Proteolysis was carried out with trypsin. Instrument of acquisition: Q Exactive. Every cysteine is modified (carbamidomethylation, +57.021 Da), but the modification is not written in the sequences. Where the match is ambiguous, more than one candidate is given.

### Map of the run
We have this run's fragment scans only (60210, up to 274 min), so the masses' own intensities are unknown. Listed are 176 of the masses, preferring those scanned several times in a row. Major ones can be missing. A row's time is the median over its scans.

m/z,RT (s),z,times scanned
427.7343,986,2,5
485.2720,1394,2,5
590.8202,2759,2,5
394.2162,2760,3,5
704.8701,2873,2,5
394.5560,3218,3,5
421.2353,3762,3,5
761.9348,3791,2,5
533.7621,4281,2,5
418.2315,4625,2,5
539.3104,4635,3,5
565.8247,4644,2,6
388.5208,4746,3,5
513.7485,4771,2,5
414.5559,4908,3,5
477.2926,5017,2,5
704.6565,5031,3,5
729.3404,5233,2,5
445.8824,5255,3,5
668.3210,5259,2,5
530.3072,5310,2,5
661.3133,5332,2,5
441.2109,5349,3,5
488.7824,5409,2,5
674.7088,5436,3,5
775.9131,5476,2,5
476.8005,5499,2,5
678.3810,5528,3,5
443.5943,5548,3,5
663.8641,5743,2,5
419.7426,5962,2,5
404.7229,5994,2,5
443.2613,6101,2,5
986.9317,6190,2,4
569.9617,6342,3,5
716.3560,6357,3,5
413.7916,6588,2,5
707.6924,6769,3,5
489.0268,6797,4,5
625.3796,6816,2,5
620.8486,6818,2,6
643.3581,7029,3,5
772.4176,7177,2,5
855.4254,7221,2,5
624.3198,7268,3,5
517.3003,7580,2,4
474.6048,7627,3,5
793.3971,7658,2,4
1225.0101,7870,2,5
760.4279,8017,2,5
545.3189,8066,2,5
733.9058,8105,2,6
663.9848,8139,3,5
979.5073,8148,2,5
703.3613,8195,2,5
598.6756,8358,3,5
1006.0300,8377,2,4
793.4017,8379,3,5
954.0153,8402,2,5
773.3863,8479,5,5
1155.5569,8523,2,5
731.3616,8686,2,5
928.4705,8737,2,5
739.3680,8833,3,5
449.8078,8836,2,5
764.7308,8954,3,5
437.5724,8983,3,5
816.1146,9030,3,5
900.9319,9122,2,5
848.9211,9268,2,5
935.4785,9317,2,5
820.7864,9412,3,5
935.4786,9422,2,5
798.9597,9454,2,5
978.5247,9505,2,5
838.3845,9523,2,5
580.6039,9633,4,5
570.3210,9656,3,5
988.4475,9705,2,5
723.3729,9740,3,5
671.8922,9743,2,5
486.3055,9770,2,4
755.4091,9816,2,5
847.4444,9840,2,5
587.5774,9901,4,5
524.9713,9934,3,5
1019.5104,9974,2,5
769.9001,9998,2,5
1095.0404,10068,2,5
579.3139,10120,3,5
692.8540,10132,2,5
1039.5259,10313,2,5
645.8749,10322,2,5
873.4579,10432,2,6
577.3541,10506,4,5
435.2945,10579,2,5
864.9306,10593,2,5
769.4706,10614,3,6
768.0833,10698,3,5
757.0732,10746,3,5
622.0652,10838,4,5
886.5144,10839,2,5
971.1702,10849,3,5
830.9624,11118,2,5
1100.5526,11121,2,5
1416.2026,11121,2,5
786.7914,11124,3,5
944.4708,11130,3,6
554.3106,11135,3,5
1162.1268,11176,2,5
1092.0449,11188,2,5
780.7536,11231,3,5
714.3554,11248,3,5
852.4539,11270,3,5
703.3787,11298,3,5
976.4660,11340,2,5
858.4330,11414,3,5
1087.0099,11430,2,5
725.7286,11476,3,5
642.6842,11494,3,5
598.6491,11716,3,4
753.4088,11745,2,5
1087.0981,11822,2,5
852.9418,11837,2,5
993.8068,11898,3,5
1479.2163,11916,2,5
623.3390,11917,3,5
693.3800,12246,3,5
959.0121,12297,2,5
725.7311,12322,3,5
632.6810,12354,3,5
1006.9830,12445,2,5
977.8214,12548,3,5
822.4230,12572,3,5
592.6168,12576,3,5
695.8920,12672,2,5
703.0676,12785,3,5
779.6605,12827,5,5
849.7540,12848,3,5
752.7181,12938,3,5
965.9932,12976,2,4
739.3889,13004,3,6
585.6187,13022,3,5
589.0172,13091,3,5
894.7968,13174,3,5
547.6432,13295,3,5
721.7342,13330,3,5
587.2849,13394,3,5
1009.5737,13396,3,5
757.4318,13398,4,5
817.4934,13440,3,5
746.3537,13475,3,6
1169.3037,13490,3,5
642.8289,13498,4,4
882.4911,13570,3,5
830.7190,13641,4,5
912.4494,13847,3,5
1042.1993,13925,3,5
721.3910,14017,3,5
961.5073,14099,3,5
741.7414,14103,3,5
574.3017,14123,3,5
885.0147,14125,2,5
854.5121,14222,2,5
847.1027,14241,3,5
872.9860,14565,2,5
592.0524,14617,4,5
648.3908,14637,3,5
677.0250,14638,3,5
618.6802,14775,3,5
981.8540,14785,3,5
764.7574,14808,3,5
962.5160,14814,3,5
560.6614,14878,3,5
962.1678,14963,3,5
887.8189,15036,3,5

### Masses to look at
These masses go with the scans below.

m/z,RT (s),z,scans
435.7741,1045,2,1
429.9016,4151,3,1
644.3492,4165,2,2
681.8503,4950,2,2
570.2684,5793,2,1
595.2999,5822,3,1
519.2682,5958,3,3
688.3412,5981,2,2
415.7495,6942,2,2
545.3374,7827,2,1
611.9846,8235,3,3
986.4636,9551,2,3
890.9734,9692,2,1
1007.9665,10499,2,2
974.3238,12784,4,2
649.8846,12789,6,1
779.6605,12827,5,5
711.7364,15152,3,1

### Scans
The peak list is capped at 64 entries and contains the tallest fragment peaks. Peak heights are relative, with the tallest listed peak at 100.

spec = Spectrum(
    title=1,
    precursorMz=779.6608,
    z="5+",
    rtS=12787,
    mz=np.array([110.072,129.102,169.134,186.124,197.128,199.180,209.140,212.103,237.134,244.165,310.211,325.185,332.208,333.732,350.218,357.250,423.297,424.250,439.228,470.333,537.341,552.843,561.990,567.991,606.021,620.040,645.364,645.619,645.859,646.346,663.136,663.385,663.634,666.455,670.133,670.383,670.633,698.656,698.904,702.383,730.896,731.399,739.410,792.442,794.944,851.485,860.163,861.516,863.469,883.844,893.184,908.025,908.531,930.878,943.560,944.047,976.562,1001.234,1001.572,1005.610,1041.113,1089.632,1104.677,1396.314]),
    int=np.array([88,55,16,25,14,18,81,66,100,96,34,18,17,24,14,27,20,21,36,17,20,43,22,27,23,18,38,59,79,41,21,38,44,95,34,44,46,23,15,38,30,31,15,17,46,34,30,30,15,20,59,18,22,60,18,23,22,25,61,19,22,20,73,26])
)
Identified fragments:
| m/z | ion |
|---|---|
| 237.134 | b2 |
| 244.165 | y2 |
| 666.455 | y6 |
| 110.072 | Imm-H |
| 209.140 | a2 |
| 1104.677 | y10 |
| 212.103 | PN internal |
| 1001.572 | b29³⁺ M+1 |
| 930.878 | b27³⁺ |
| 893.184 | b26³⁺ |
| 129.102 | y1-H2O |
| 794.944 | b14²⁺ |
| 552.843 | y10²⁺ |
| 702.383 | b12²⁺ |
| 439.228 | PNIN internal |
| 310.211 | VLP internal |
| 851.485 | b15²⁺ |
| 731.399 | b13²⁺ M+1 |
| 860.163 | b25³⁺ |
| 730.896 | b13²⁺ |
| 357.250 | y3 |
| 567.991 | b15³⁺ |
| 186.124 | GK internal |
| 1001.234 | b29³⁺ |
| 333.732 | y6²⁺ |
| 908.531 | b16²⁺ M+1 |
| 423.297 | PVLL internal |
| 908.025 | b16²⁺ |
| 325.185 | LPN internal |
| 470.333 | y4 |
| 332.208 | b3-H2O |
| 169.134 | PV-CO internal |
| 350.218 | b3 |
| 197.128 | PV internal |
Plausible peptides:
- HVLLAIRNDEELGKLLAGVTIAHGGVLPNINPVLLPK | 90%

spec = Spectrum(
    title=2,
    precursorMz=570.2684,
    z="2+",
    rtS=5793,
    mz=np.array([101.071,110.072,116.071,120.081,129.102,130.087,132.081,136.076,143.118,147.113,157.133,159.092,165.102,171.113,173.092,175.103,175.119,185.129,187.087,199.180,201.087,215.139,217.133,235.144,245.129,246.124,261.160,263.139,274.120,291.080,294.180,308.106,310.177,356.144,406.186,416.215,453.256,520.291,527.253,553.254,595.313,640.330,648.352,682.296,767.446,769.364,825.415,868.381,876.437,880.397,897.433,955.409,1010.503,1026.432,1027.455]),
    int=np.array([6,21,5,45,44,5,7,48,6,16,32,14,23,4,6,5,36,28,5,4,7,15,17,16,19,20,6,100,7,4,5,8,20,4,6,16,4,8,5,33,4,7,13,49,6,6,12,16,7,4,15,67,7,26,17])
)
Identified fragments:
| m/z | ion |
|---|---|
| 955.409 | y7 |
| 682.296 | y5 |
| 120.081 | Imm-F |
| 175.119 | y1 |
| 553.254 | y4 |
| 157.133 | a2 |
| 185.129 | b2 |
| 868.381 | y6 |
| 159.092 | Imm-W |
| 406.186 | y3 |
Plausible peptides:
- IASWEFCAR | 99%

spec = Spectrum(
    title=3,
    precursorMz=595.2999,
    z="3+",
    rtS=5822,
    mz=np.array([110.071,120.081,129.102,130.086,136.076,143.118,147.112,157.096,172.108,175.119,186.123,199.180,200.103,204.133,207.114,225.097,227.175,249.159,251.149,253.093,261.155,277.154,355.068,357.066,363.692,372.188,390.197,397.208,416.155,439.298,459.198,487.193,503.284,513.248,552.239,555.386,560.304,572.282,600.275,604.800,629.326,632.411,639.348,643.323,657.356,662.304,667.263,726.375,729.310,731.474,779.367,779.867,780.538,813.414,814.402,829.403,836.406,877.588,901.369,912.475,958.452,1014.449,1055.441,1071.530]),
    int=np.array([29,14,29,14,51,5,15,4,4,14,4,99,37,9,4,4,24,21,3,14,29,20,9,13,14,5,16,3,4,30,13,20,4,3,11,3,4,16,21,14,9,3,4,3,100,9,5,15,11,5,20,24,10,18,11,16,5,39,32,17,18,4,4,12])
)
Identified fragments:
| m/z | ion |
|---|---|
| 657.356 | y7 |
| 199.180 | a2 |
| 136.076 | Imm-Y |
| 261.155 | y3 |
| 110.071 | Imm-H |
| 129.102 | y1-H2O |
| 779.867 | y15²⁺ M+1 |
| 227.175 | b2 |
| 779.367 | y15²⁺ |
| 487.193 | AYDH internal |
| 958.452 | y10 |
| 829.403 | y9 |
| 390.197 | y4 |
| 147.112 | y1 |
| 130.086 | y1-NH3 |
| 253.093 | DH internal |
| 604.800 | y12²⁺ |
| 1071.530 | y11 |
| 662.304 | y13²⁺ |
| 204.133 | y2 |
| 372.188 | y4-H2O |
| 503.284 | y5 |
| 639.348 | y7-H2O |
| 560.304 | y6 |
| 186.123 | y2-H2O |
| 225.097 | DH-CO internal |
| 416.155 | YDH internal |
| 251.149 | HL internal |
| 397.208 | PGLE internal |
Plausible peptides:
- LIAYDHLEGDPGLEGGK | 99%

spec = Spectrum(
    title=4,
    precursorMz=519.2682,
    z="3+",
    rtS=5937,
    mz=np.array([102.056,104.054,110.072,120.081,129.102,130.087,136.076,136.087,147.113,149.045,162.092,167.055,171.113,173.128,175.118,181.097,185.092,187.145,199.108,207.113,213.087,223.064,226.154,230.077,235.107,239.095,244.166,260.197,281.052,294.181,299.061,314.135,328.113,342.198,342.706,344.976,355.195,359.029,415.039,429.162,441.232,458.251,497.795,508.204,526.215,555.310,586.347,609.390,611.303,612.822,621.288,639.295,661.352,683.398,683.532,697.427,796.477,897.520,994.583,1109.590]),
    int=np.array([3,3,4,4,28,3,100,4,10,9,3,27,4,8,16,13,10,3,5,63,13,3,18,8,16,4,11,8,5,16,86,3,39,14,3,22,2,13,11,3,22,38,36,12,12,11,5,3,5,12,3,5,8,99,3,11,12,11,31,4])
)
Identified fragments: no assignments
Plausible peptides: no reliable match

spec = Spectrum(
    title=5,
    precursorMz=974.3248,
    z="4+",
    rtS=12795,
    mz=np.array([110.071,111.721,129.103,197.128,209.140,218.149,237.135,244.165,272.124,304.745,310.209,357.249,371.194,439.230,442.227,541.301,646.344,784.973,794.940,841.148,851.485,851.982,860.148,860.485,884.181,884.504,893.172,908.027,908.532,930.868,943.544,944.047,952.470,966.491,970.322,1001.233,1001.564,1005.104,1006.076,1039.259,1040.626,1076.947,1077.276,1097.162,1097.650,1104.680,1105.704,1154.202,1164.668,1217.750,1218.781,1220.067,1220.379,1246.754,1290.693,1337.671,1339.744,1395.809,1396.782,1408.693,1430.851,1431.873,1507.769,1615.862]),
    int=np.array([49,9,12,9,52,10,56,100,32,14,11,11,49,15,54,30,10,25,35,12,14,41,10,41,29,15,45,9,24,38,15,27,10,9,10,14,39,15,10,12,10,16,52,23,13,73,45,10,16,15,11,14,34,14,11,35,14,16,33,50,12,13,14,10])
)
The same neutral mass as scan 1, in a different charge state and at about the same time. The peaks in common include that scan's b16²⁺, b25³⁺, b26³⁺, b27³⁺, b29³⁺, y2, y3 and y10.
Identified fragments:
| m/z | ion |
|---|---|
| 244.165 | y2 |
| 1104.680 | y10 |
| 237.135 | b2 |
| 1077.276 | b31³⁺ M+1 |
| 209.140 | a2 |
| 110.071 | Imm-H |
| 893.172 | b26³⁺ |
| 1001.564 | b29³⁺ M+1 |
| 930.868 | b27³⁺ |
| 794.940 | b14²⁺ |
| 944.047 | b17²⁺ M+1 |
| 1097.162 | y22²⁺ |
| 1076.947 | b31³⁺ |
| 1395.809 | b27²⁺ |
| 1217.750 | y11 |
| 1005.104 | y20²⁺ |
| 439.230 | PNIN internal |
| 943.544 | b17²⁺ |
| 851.485 | b15²⁺ |
| 1220.067 | y35³⁺ |
| 1001.233 | b29³⁺ |
| 129.103 | y1-H2O |
| 1430.851 | y14 |
| 841.148 | b24³⁺ |
| 357.249 | y3 |
| 1290.693 | b11 |
| 860.148 | b25³⁺ |
| 1040.626 | y21²⁺ |
| 197.128 | PV internal |
| 908.027 | b16²⁺ |
Plausible peptides:
- HVLLAIRNDEELGKLLAGVTIAHGGVLPNINPVLLPK | 90%

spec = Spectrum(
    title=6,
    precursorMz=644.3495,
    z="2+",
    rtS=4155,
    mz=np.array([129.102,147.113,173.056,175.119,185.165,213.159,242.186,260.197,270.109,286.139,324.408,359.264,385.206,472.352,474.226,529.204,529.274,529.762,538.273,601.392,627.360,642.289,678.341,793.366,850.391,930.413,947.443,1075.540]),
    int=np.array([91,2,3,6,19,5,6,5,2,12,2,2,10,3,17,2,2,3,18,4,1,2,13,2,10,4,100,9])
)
Identified fragments:
| m/z | ion |
|---|---|
| 947.443 | y8 |
| 185.165 | a2 |
| 538.273 | y9²⁺ |
| 474.226 | y8²⁺ |
| 678.341 | y5 |
| 850.391 | y7 |
| 1075.540 | y9 |
| 175.119 | y1 |
| 242.186 | IK internal |
| 213.159 | b2 |
| 930.413 | y8-NH3 |
| 173.056 | GD internal |
| 529.762 | y9-NH3²⁺ |
| 529.204 | PGDCV internal |
| 793.366 | y6 |
| 270.109 | PGD internal |
| 642.289 | PGDCVL internal |
Plausible peptides:
- VIKPGDCVLMR | 99%

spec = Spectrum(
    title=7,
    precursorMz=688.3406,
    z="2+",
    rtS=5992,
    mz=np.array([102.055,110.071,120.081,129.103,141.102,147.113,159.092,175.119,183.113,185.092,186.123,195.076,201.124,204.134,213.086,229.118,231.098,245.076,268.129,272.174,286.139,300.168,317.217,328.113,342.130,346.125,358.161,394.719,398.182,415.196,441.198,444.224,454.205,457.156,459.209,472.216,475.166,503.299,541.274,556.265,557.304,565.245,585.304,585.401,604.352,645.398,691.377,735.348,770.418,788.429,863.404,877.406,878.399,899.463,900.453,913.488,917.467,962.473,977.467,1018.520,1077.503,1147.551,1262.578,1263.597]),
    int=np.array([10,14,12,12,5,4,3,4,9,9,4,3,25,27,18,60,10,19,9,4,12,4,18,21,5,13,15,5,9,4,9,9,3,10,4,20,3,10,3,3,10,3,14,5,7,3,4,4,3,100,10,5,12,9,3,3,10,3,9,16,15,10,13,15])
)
Identified fragments: no assignments
Plausible peptides: none found

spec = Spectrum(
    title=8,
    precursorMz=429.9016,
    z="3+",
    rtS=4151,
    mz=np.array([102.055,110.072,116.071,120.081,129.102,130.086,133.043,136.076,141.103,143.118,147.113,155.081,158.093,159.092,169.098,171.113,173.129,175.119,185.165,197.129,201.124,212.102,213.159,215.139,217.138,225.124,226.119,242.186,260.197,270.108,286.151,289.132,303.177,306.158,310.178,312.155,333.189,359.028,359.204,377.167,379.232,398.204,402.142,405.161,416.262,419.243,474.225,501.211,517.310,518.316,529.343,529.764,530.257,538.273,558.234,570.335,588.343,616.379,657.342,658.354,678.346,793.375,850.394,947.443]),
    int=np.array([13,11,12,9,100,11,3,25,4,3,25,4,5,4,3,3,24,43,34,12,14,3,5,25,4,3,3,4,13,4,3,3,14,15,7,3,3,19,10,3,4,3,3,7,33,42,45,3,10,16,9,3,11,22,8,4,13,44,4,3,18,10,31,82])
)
Same neutral mass as scan 6, at another charge and at about the same time. The peaks in common include that scan's b2, y1, y5, y6, y7, y8, y8²⁺ and y9²⁺.
Identified fragments:
| m/z | ion |
|---|---|
| 947.443 | y8 |
| 474.225 | y8²⁺ |
| 175.119 | y1 |
| 419.243 | y3 |
| 185.165 | a2 |
| 850.394 | y7 |
| 538.273 | y9²⁺ |
| 678.346 | y5 |
| 518.316 | y4 |
| 306.158 | y2 |
| 793.375 | y6 |
| 213.159 | b2 |
| 158.093 | y1-NH3 |
| 270.108 | PGD internal |
| 133.043 | Imm-C(cam) |
| 529.764 | y9-NH3²⁺ |
| 289.132 | y2-NH3 |
| 398.204 | KPGD internal |
Plausible peptides:
- VIKPGDCVLMR | 99%

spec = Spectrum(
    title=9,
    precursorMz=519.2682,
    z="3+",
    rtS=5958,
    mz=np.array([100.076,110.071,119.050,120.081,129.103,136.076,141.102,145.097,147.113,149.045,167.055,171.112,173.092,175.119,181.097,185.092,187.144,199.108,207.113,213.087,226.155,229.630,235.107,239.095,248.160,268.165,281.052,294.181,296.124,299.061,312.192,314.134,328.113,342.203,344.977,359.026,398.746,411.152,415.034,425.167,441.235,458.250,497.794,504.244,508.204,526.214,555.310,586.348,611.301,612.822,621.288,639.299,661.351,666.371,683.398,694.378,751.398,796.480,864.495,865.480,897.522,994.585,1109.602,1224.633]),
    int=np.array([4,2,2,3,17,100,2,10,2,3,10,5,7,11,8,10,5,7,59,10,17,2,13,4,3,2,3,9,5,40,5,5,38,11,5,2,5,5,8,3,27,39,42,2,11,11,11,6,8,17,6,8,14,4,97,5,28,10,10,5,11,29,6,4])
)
Identified fragments: no assignments
Plausible peptides: no confident match

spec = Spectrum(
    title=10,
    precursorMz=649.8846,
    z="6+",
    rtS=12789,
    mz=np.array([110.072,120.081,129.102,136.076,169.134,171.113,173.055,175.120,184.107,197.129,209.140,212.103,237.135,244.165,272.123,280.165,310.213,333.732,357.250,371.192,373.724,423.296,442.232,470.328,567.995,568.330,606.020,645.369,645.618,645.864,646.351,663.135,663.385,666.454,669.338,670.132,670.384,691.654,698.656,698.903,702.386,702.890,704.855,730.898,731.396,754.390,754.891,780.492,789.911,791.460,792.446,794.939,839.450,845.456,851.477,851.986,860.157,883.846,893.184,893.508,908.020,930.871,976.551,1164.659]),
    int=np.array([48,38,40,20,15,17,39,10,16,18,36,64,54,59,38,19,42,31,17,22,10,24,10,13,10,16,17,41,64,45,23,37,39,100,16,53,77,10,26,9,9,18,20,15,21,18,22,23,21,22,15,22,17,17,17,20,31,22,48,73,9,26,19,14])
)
Same neutral mass as scan 1, in a different charge state and at about the same time. The peaks in common include that scan's b25³⁺, b26³⁺, b27³⁺, y2, y3, y4, y6 and y6²⁺.
Identified fragments:
| m/z | ion |
|---|---|
| 666.454 | y6 |
| 244.165 | y2 |
| 237.135 | b2 |
| 893.184 | b26³⁺ |
| 110.072 | Imm-H |
| 310.213 | VLP internal |
| 129.102 | y1-H2O |
| 209.140 | a2 |
| 333.732 | y6²⁺ |
| 860.157 | b25³⁺ |
| 930.871 | b27³⁺ |
| 423.296 | PVLL internal |
| 780.492 | y7 |
| 794.939 | b14²⁺ |
| 731.396 | b13²⁺ M+1 |
| 851.986 | b15²⁺ M+1 |
| 851.477 | b15²⁺ |
| 357.250 | y3 |
| 568.330 | b15³⁺ M+1 |
| 730.898 | b13²⁺ |
| 470.328 | y4 |
| 567.995 | b15³⁺ |
| 908.020 | b16²⁺ |
| 702.386 | b12²⁺ |
Plausible peptides:
- HVLLAIRNDEELGKLLAGVTIAHGGVLPNINPVLLPK | 90%

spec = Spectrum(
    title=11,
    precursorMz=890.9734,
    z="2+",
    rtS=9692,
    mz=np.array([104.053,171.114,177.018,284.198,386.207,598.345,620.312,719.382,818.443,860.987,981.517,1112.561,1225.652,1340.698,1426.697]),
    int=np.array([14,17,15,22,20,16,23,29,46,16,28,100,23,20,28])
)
Identified fragments:
| m/z | ion |
|---|---|
| 1112.561 | y9 |
| 818.443 | y7 |
| 719.382 | y6 |
| 981.517 | y8 |
| 1426.697 | y12 |
| 1225.652 | y10 |
| 620.312 | y5 |
| 284.198 | b3 |
| 386.207 | IASN internal |
| 171.114 | b2 |
| 104.053 | Imm-M |
Plausible peptides:
- AVIASNIMYVVGQYPR | 99%

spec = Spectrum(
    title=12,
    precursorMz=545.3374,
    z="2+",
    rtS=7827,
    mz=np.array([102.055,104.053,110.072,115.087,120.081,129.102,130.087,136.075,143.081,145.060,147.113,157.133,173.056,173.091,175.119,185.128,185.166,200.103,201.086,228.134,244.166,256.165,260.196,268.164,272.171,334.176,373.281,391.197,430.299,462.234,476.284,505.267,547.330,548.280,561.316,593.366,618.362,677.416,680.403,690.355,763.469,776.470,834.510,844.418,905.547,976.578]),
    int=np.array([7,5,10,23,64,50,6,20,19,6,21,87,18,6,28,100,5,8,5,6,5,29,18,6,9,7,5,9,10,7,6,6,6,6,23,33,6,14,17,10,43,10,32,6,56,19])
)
Identified fragments:
| m/z | ion |
|---|---|
| 185.128 | b2 |
| 157.133 | a2 |
| 905.547 | y9 |
| 129.102 | y1-H2O |
| 763.469 | y7 |
| 593.366 | y5 |
| 834.510 | y8 |
| 256.165 | b3 |
| 115.087 | AA-CO internal |
| 147.113 | y1 |
| 136.075 | Imm-Y |
| 143.081 | AA internal |
| 976.578 | y10 |
| 260.196 | y2 |
| 430.299 | y4 |
| 391.197 | GIYG internal |
| 200.103 | AAG internal |
| 334.176 | GIY internal |
| 130.087 | y1-NH3 |
| 373.281 | y3 |
Plausible peptides:
- LAAAGIYGILK | 99%

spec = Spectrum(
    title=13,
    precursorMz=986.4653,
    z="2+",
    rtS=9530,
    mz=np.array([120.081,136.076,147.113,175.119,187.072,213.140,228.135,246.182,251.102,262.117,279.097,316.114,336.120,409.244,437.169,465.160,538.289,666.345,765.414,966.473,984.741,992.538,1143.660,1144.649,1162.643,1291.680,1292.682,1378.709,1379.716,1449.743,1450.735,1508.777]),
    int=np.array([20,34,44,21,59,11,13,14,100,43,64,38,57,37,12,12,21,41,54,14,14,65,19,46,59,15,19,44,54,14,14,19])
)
Identified fragments:
| m/z | ion |
|---|---|
| 251.102 | a2 |
| 992.538 | y8 |
| 279.097 | b2 |
| 1162.643 | y10 |
| 187.072 | GE internal |
| 336.120 | b3 |
| 765.414 | y6 |
| 1379.716 | y12 M+1 |
| 1144.649 | y10-H2O |
| 1378.709 | y12 |
| 147.113 | y1 |
| 666.345 | y5 |
| 316.114 | GEE internal |
| 409.244 | y3 |
| 136.076 | Imm-Y |
| 538.289 | y4 |
| 1292.682 | y11 M+1 |
| 1291.680 | y11 |
| 246.182 | y2 |
| 228.135 | LN internal |
| 437.169 | a4 |
| 465.160 | b4 |
Plausible peptides:
- DYGEESEGLNIVQEYVK | 99%

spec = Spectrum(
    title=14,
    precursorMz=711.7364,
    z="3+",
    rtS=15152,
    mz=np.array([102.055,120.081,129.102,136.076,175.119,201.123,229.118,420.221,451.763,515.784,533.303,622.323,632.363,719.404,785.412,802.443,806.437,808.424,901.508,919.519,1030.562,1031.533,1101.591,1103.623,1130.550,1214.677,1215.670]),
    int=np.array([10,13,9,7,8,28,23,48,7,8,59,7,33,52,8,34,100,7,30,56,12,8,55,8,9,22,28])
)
Identified fragments: no assignments
Plausible peptides: unknown

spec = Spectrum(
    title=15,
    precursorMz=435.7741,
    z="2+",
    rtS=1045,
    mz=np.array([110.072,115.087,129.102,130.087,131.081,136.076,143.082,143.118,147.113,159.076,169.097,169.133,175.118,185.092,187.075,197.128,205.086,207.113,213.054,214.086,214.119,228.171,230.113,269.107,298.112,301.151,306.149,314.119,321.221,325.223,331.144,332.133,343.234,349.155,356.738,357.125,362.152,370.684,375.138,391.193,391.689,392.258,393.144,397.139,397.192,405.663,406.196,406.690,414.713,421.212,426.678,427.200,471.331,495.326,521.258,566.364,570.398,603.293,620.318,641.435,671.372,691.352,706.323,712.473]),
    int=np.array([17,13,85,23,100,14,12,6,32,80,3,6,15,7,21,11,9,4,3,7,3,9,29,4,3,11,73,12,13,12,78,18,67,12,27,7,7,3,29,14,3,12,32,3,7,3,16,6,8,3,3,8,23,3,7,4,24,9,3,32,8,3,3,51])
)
Identified fragments:
| m/z | ion |
|---|---|
| 131.081 | a2 |
| 129.102 | y1-H2O |
| 159.076 | b2 |
| 343.234 | y3 |
| 712.473 | y7 |
| 147.113 | y1 |
| 641.435 | y6 |
| 230.113 | b3 |
| 356.738 | y7²⁺ |
| 570.398 | y5 |
| 471.331 | y4 |
| 130.087 | y1-NH3 |
| 321.221 | y6²⁺ |
| 115.087 | AA-CO internal |
| 325.223 | y3-H2O |
| 392.258 | y8²⁺ |
| 143.082 | AA internal |
| 197.128 | PV internal |
| 301.151 | b4 |
| 228.171 | y2-H2O |
| 169.133 | PV-CO internal |
| 214.119 | AAA internal |
Plausible peptides:
- SAAAVKPVK | 99%

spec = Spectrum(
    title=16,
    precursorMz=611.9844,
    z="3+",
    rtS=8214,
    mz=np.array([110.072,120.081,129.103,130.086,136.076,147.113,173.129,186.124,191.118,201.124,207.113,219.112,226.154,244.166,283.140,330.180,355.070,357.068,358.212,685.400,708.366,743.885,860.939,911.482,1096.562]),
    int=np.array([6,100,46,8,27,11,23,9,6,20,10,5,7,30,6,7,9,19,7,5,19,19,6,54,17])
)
Identified fragments:
| m/z | ion |
|---|---|
| 120.081 | Imm-F |
| 911.482 | y8 |
| 129.103 | y1-H2O |
| 244.166 | y2 |
| 173.129 | a2 |
| 201.124 | b2 |
| 743.885 | y14²⁺ |
| 708.366 | y13²⁺ |
| 147.113 | y1 |
| 186.124 | GK internal |
| 130.086 | y1-NH3 |
| 358.212 | y3 |
| 330.180 | b3-H2O |
| 191.118 | FA-CO internal |
| 860.939 | y16²⁺ |
| 685.400 | y6 |
| 219.112 | FA internal |
Plausible peptides:
- ISFAGFDGKPEDVLNPK | 99%

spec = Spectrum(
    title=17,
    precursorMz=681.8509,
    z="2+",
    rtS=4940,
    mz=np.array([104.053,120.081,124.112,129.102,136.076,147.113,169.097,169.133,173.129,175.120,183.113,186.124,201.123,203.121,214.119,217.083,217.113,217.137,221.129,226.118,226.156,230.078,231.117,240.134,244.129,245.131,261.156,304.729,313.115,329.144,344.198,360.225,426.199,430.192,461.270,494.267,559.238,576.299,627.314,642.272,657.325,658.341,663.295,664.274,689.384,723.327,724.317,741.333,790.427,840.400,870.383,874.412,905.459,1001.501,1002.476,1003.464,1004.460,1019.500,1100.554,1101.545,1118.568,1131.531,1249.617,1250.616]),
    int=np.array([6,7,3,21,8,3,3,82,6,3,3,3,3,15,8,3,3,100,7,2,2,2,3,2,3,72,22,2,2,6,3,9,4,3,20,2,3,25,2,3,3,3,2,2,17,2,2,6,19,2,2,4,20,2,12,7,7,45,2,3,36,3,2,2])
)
Identified fragments:
| m/z | ion |
|---|---|
| 217.137 | a2 |
| 245.131 | b2 |
| 1019.500 | y9 |
| 1118.568 | y10 |
| 576.299 | y5 |
| 261.156 | y2 |
| 129.102 | y1-H2O |
| 905.459 | y8 |
| 461.270 | y4 |
| 790.427 | y7 |
| 689.384 | y6 |
| 203.121 | MV-CO internal |
| 1002.476 | y9-NH3 |
| 360.225 | y3 |
| 214.119 | VN internal |
| 1004.460 | b9 M+1 |
| 1003.464 | b9 |
| 329.144 | VND internal |
| 104.053 | Imm-M |
| 173.129 | TV-CO internal |
| 244.129 | y2-NH3 |
| 231.117 | MV internal |
| 430.192 | VNDT internal |
| 344.198 | b3 |
| 147.113 | y1 |
| 1101.545 | y10-NH3 |
| 217.083 | DT internal |
| 186.124 | VN-CO internal |
| 183.113 | TV-H2O internal |
| 201.123 | TV internal |
| 1100.554 | y10-H2O |
| 230.078 | ND internal |
| 1001.501 | y9-H2O |
| 1250.616 | y11 M+1 |
| 1249.617 | y11 |
Plausible peptides:
- LMVNDTIDTVNK | 99%

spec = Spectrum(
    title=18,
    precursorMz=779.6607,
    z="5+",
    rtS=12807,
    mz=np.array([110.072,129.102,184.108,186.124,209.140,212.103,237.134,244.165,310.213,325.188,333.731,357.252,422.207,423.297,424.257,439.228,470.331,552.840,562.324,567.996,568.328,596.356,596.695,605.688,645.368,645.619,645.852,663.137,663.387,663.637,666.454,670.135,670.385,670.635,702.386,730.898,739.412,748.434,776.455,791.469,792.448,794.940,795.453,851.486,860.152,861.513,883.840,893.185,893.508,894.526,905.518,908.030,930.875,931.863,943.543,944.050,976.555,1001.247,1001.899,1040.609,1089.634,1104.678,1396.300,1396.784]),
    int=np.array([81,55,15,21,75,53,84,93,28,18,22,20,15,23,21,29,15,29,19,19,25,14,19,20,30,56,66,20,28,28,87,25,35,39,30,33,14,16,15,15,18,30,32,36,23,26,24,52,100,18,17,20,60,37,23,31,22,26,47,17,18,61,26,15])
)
Same precursor as scan 1 and at about the same time. The peaks in common include scan 1's b29³⁺, y2, y3, y4, y6, y6²⁺, y10 and y10²⁺.
Identified fragments:
| m/z | ion |
|---|---|
| 244.165 | y2 |
| 666.454 | y6 |
| 237.134 | b2 |
| 110.072 | Imm-H |
| 209.140 | a2 |
| 645.852 | b11²⁺ |
| 1104.678 | y10 |
| 930.875 | b27³⁺ |
| 129.102 | y1-H2O |
| 212.103 | PN internal |
| 893.185 | b26³⁺ |
| 851.486 | b15²⁺ |
| 730.898 | b13²⁺ |
| 944.050 | b17²⁺ M+1 |
| 702.386 | b12²⁺ |
| 794.940 | b14²⁺ |
| 552.840 | y10²⁺ |
| 439.228 | PNIN internal |
| 310.213 | VLP internal |
| 1001.247 | b29³⁺ |
| 568.328 | b15³⁺ M+1 |
| 860.152 | b25³⁺ |
| 943.543 | b17²⁺ |
| 423.297 | PVLL internal |
| 333.731 | y6²⁺ |
| 186.124 | GK internal |
| 424.257 | VLPN internal |
| 357.252 | y3 |
| 908.030 | b16²⁺ |
| 605.688 | b16³⁺ |
| 567.996 | b15³⁺ |
| 325.188 | LPN internal |
| 1040.609 | y21²⁺ |
| 184.108 | PN-CO internal |
| 470.331 | y4 |
| 776.455 | b22³⁺ |
Plausible peptides:
- HVLLAIRNDEELGKLLAGVTIAHGGVLPNINPVLLPK | 90%

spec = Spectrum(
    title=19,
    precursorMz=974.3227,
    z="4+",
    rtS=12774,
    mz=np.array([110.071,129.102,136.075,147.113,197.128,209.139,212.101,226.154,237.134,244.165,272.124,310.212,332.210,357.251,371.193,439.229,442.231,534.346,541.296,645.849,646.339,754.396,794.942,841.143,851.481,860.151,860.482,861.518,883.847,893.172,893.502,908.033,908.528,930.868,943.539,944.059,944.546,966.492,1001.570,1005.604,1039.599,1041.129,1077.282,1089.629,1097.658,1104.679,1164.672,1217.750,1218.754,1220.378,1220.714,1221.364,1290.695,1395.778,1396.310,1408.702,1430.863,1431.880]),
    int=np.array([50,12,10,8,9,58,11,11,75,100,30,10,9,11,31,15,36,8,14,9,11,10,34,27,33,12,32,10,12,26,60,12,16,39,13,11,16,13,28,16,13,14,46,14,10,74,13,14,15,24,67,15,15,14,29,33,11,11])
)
Same neutral mass as scan 10, at another charge and at about the same time. Shared peaks include scan 10's b14²⁺, b15²⁺, b16²⁺, b25³⁺, b26³⁺, b27³⁺, y2 and y3.
Identified fragments:
| m/z | ion |
|---|---|
| 244.165 | y2 |
| 237.134 | b2 |
| 1104.679 | y10 |
| 893.502 | b26³⁺ M+1 |
| 209.139 | a2 |
| 110.071 | Imm-H |
| 930.868 | b27³⁺ |
| 794.942 | b14²⁺ |
| 851.481 | b15²⁺ |
| 860.482 | b25³⁺ M+1 |
| 841.143 | b24³⁺ |
| 893.172 | b26³⁺ |
| 908.528 | b16²⁺ M+1 |
| 439.229 | PNIN internal |
| 1218.754 | y11 M+1 |
| 1290.695 | b11 |
| 1217.750 | y11 |
| 1395.778 | b27²⁺ |
| 943.539 | b17²⁺ |
| 860.151 | b25³⁺ |
| 129.102 | y1-H2O |
| 908.033 | b16²⁺ |
| 357.251 | y3 |
| 1430.863 | y14 |
| 212.101 | PN internal |
| 226.154 | y2-H2O |
| 310.212 | VLP internal |
| 645.849 | b11²⁺ |
| 332.210 | b3-H2O |
| 197.128 | PV internal |
| 534.346 | b5 |
| 147.113 | y1 |
Plausible peptides:
- HVLLAIRNDEELGKLLAGVTIAHGGVLPNINPVLLPK | 90%

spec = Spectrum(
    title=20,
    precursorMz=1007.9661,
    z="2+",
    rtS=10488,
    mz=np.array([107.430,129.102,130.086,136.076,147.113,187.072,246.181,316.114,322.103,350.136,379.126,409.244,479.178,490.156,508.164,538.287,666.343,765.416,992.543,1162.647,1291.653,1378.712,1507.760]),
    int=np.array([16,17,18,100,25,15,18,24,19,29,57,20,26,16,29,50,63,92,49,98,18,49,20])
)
Against scan 13, the neutral mass is about 43.00 Da heavier. Recurring here: that scan's y2, y3, y4, y5, y6, y8, y10 and y12. Shifted by that mass: scan 13's b2 to 322.103, b3 to 379.126, b4 to 508.164.
Identified fragments:
| m/z | ion |
|---|---|
| 136.076 | Imm-Y |
| 1162.647 | y10 |
| 765.416 | y6 |
| 666.343 | y5 |
| 379.126 | b3 |
| 538.287 | y4 |
| 1378.712 | y12 |
| 992.543 | y8 |
| 350.136 | YGE internal |
| 508.164 | b4 |
| 479.178 | YGEE internal |
| 147.113 | y1 |
| 316.114 | GEE internal |
| 409.244 | y3 |
| 1507.760 | y13 |
| 322.103 | b2 |
| 246.181 | y2 |
| 130.086 | y1-NH3 |
| 129.102 | y1-H2O |
| 490.156 | b4-H2O |
| 187.072 | GE internal |
Plausible peptides:
- [Carbamyl]-DYGEESEGLNIVQEYVK | 75%

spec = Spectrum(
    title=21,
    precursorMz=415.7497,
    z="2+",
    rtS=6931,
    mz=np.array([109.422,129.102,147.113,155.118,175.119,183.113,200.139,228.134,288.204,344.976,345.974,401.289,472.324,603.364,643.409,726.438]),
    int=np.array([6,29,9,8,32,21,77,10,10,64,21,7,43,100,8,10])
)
Identified fragments:
| m/z | ion |
|---|---|
| 603.364 | y5 |
| 200.139 | a2 |
| 472.324 | y4 |
| 175.119 | y1 |
| 228.134 | b2 |
| 288.204 | y2 |
| 401.289 | y3 |
Plausible peptides:
- NLMALLR | 99%

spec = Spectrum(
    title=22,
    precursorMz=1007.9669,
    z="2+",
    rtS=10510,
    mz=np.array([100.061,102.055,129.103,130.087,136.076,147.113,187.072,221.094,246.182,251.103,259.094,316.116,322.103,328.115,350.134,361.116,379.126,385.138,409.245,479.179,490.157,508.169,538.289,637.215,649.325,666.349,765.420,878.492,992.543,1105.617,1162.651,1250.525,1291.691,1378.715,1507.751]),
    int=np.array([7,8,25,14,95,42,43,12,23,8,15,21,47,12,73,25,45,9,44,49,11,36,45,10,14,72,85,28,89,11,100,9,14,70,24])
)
Relative to scan 13, the neutral mass is about 43.00 Da heavier. Recurring here: scan 13's y3, y4, y5, y6, y8, y10, y11 and y12. Moved by the same mass: scan 13's b2 to 322.103, b3 to 379.126, b4 to 508.169.
Identified fragments:
| m/z | ion |
|---|---|
| 1162.651 | y10 |
| 136.076 | Imm-Y |
| 992.543 | y8 |
| 765.420 | y6 |
| 350.134 | YGE internal |
| 666.349 | y5 |
| 1378.715 | y12 |
| 479.179 | YGEE internal |
| 322.103 | b2 |
| 379.126 | b3 |
| 538.289 | y4 |
| 409.245 | y3 |
| 187.072 | GE internal |
| 147.113 | y1 |
| 508.169 | b4 |
| 878.492 | y7 |
| 129.103 | y1-H2O |
| 361.116 | b3-H2O |
| 1507.751 | y13 |
| 246.182 | y2 |
| 316.116 | GEE internal |
| 259.094 | EE internal |
| 649.325 | y5-NH3 |
| 1291.691 | y11 |
| 130.087 | y1-NH3 |
| 221.094 | YG internal |
| 1105.617 | y9 |
| 490.157 | b4-H2O |
| 637.215 | b5 |
| 1250.525 | b11 |
| 102.055 | Imm-E |
Plausible peptides:
- [Carbamyl]-DYGEESEGLNIVQEYVK | 80%

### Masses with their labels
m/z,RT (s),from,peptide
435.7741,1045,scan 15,SAAAVKPVK
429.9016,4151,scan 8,VIKPGDCVLMR
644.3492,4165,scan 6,VIKPGDCVLMR
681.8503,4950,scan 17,LMVNDTIDTVNK
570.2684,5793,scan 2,IASWEFCAR
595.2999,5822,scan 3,LIAYDHLEGDPGLEGGK
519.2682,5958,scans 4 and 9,not assigned
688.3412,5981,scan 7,not assigned
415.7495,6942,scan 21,NLMALLR
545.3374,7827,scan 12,LAAAGIYGILK
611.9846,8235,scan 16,ISFAGFDGKPEDVLNPK
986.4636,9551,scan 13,DYGEESEGLNIVQEYVK
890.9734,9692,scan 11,AVIASNIMYVVGQYPR
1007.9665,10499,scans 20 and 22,[Carbamyl]-DYGEESEGLNIVQEYVK (uncertain)
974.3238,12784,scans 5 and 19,HVLLAIRNDEELGKLLAGVTIAHGGVLPNINPVLLPK
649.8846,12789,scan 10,HVLLAIRNDEELGKLLAGVTIAHGGVLPNINPVLLPK
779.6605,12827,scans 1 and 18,HVLLAIRNDEELGKLLAGVTIAHGGVLPNINPVLLPK
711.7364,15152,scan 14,not assigned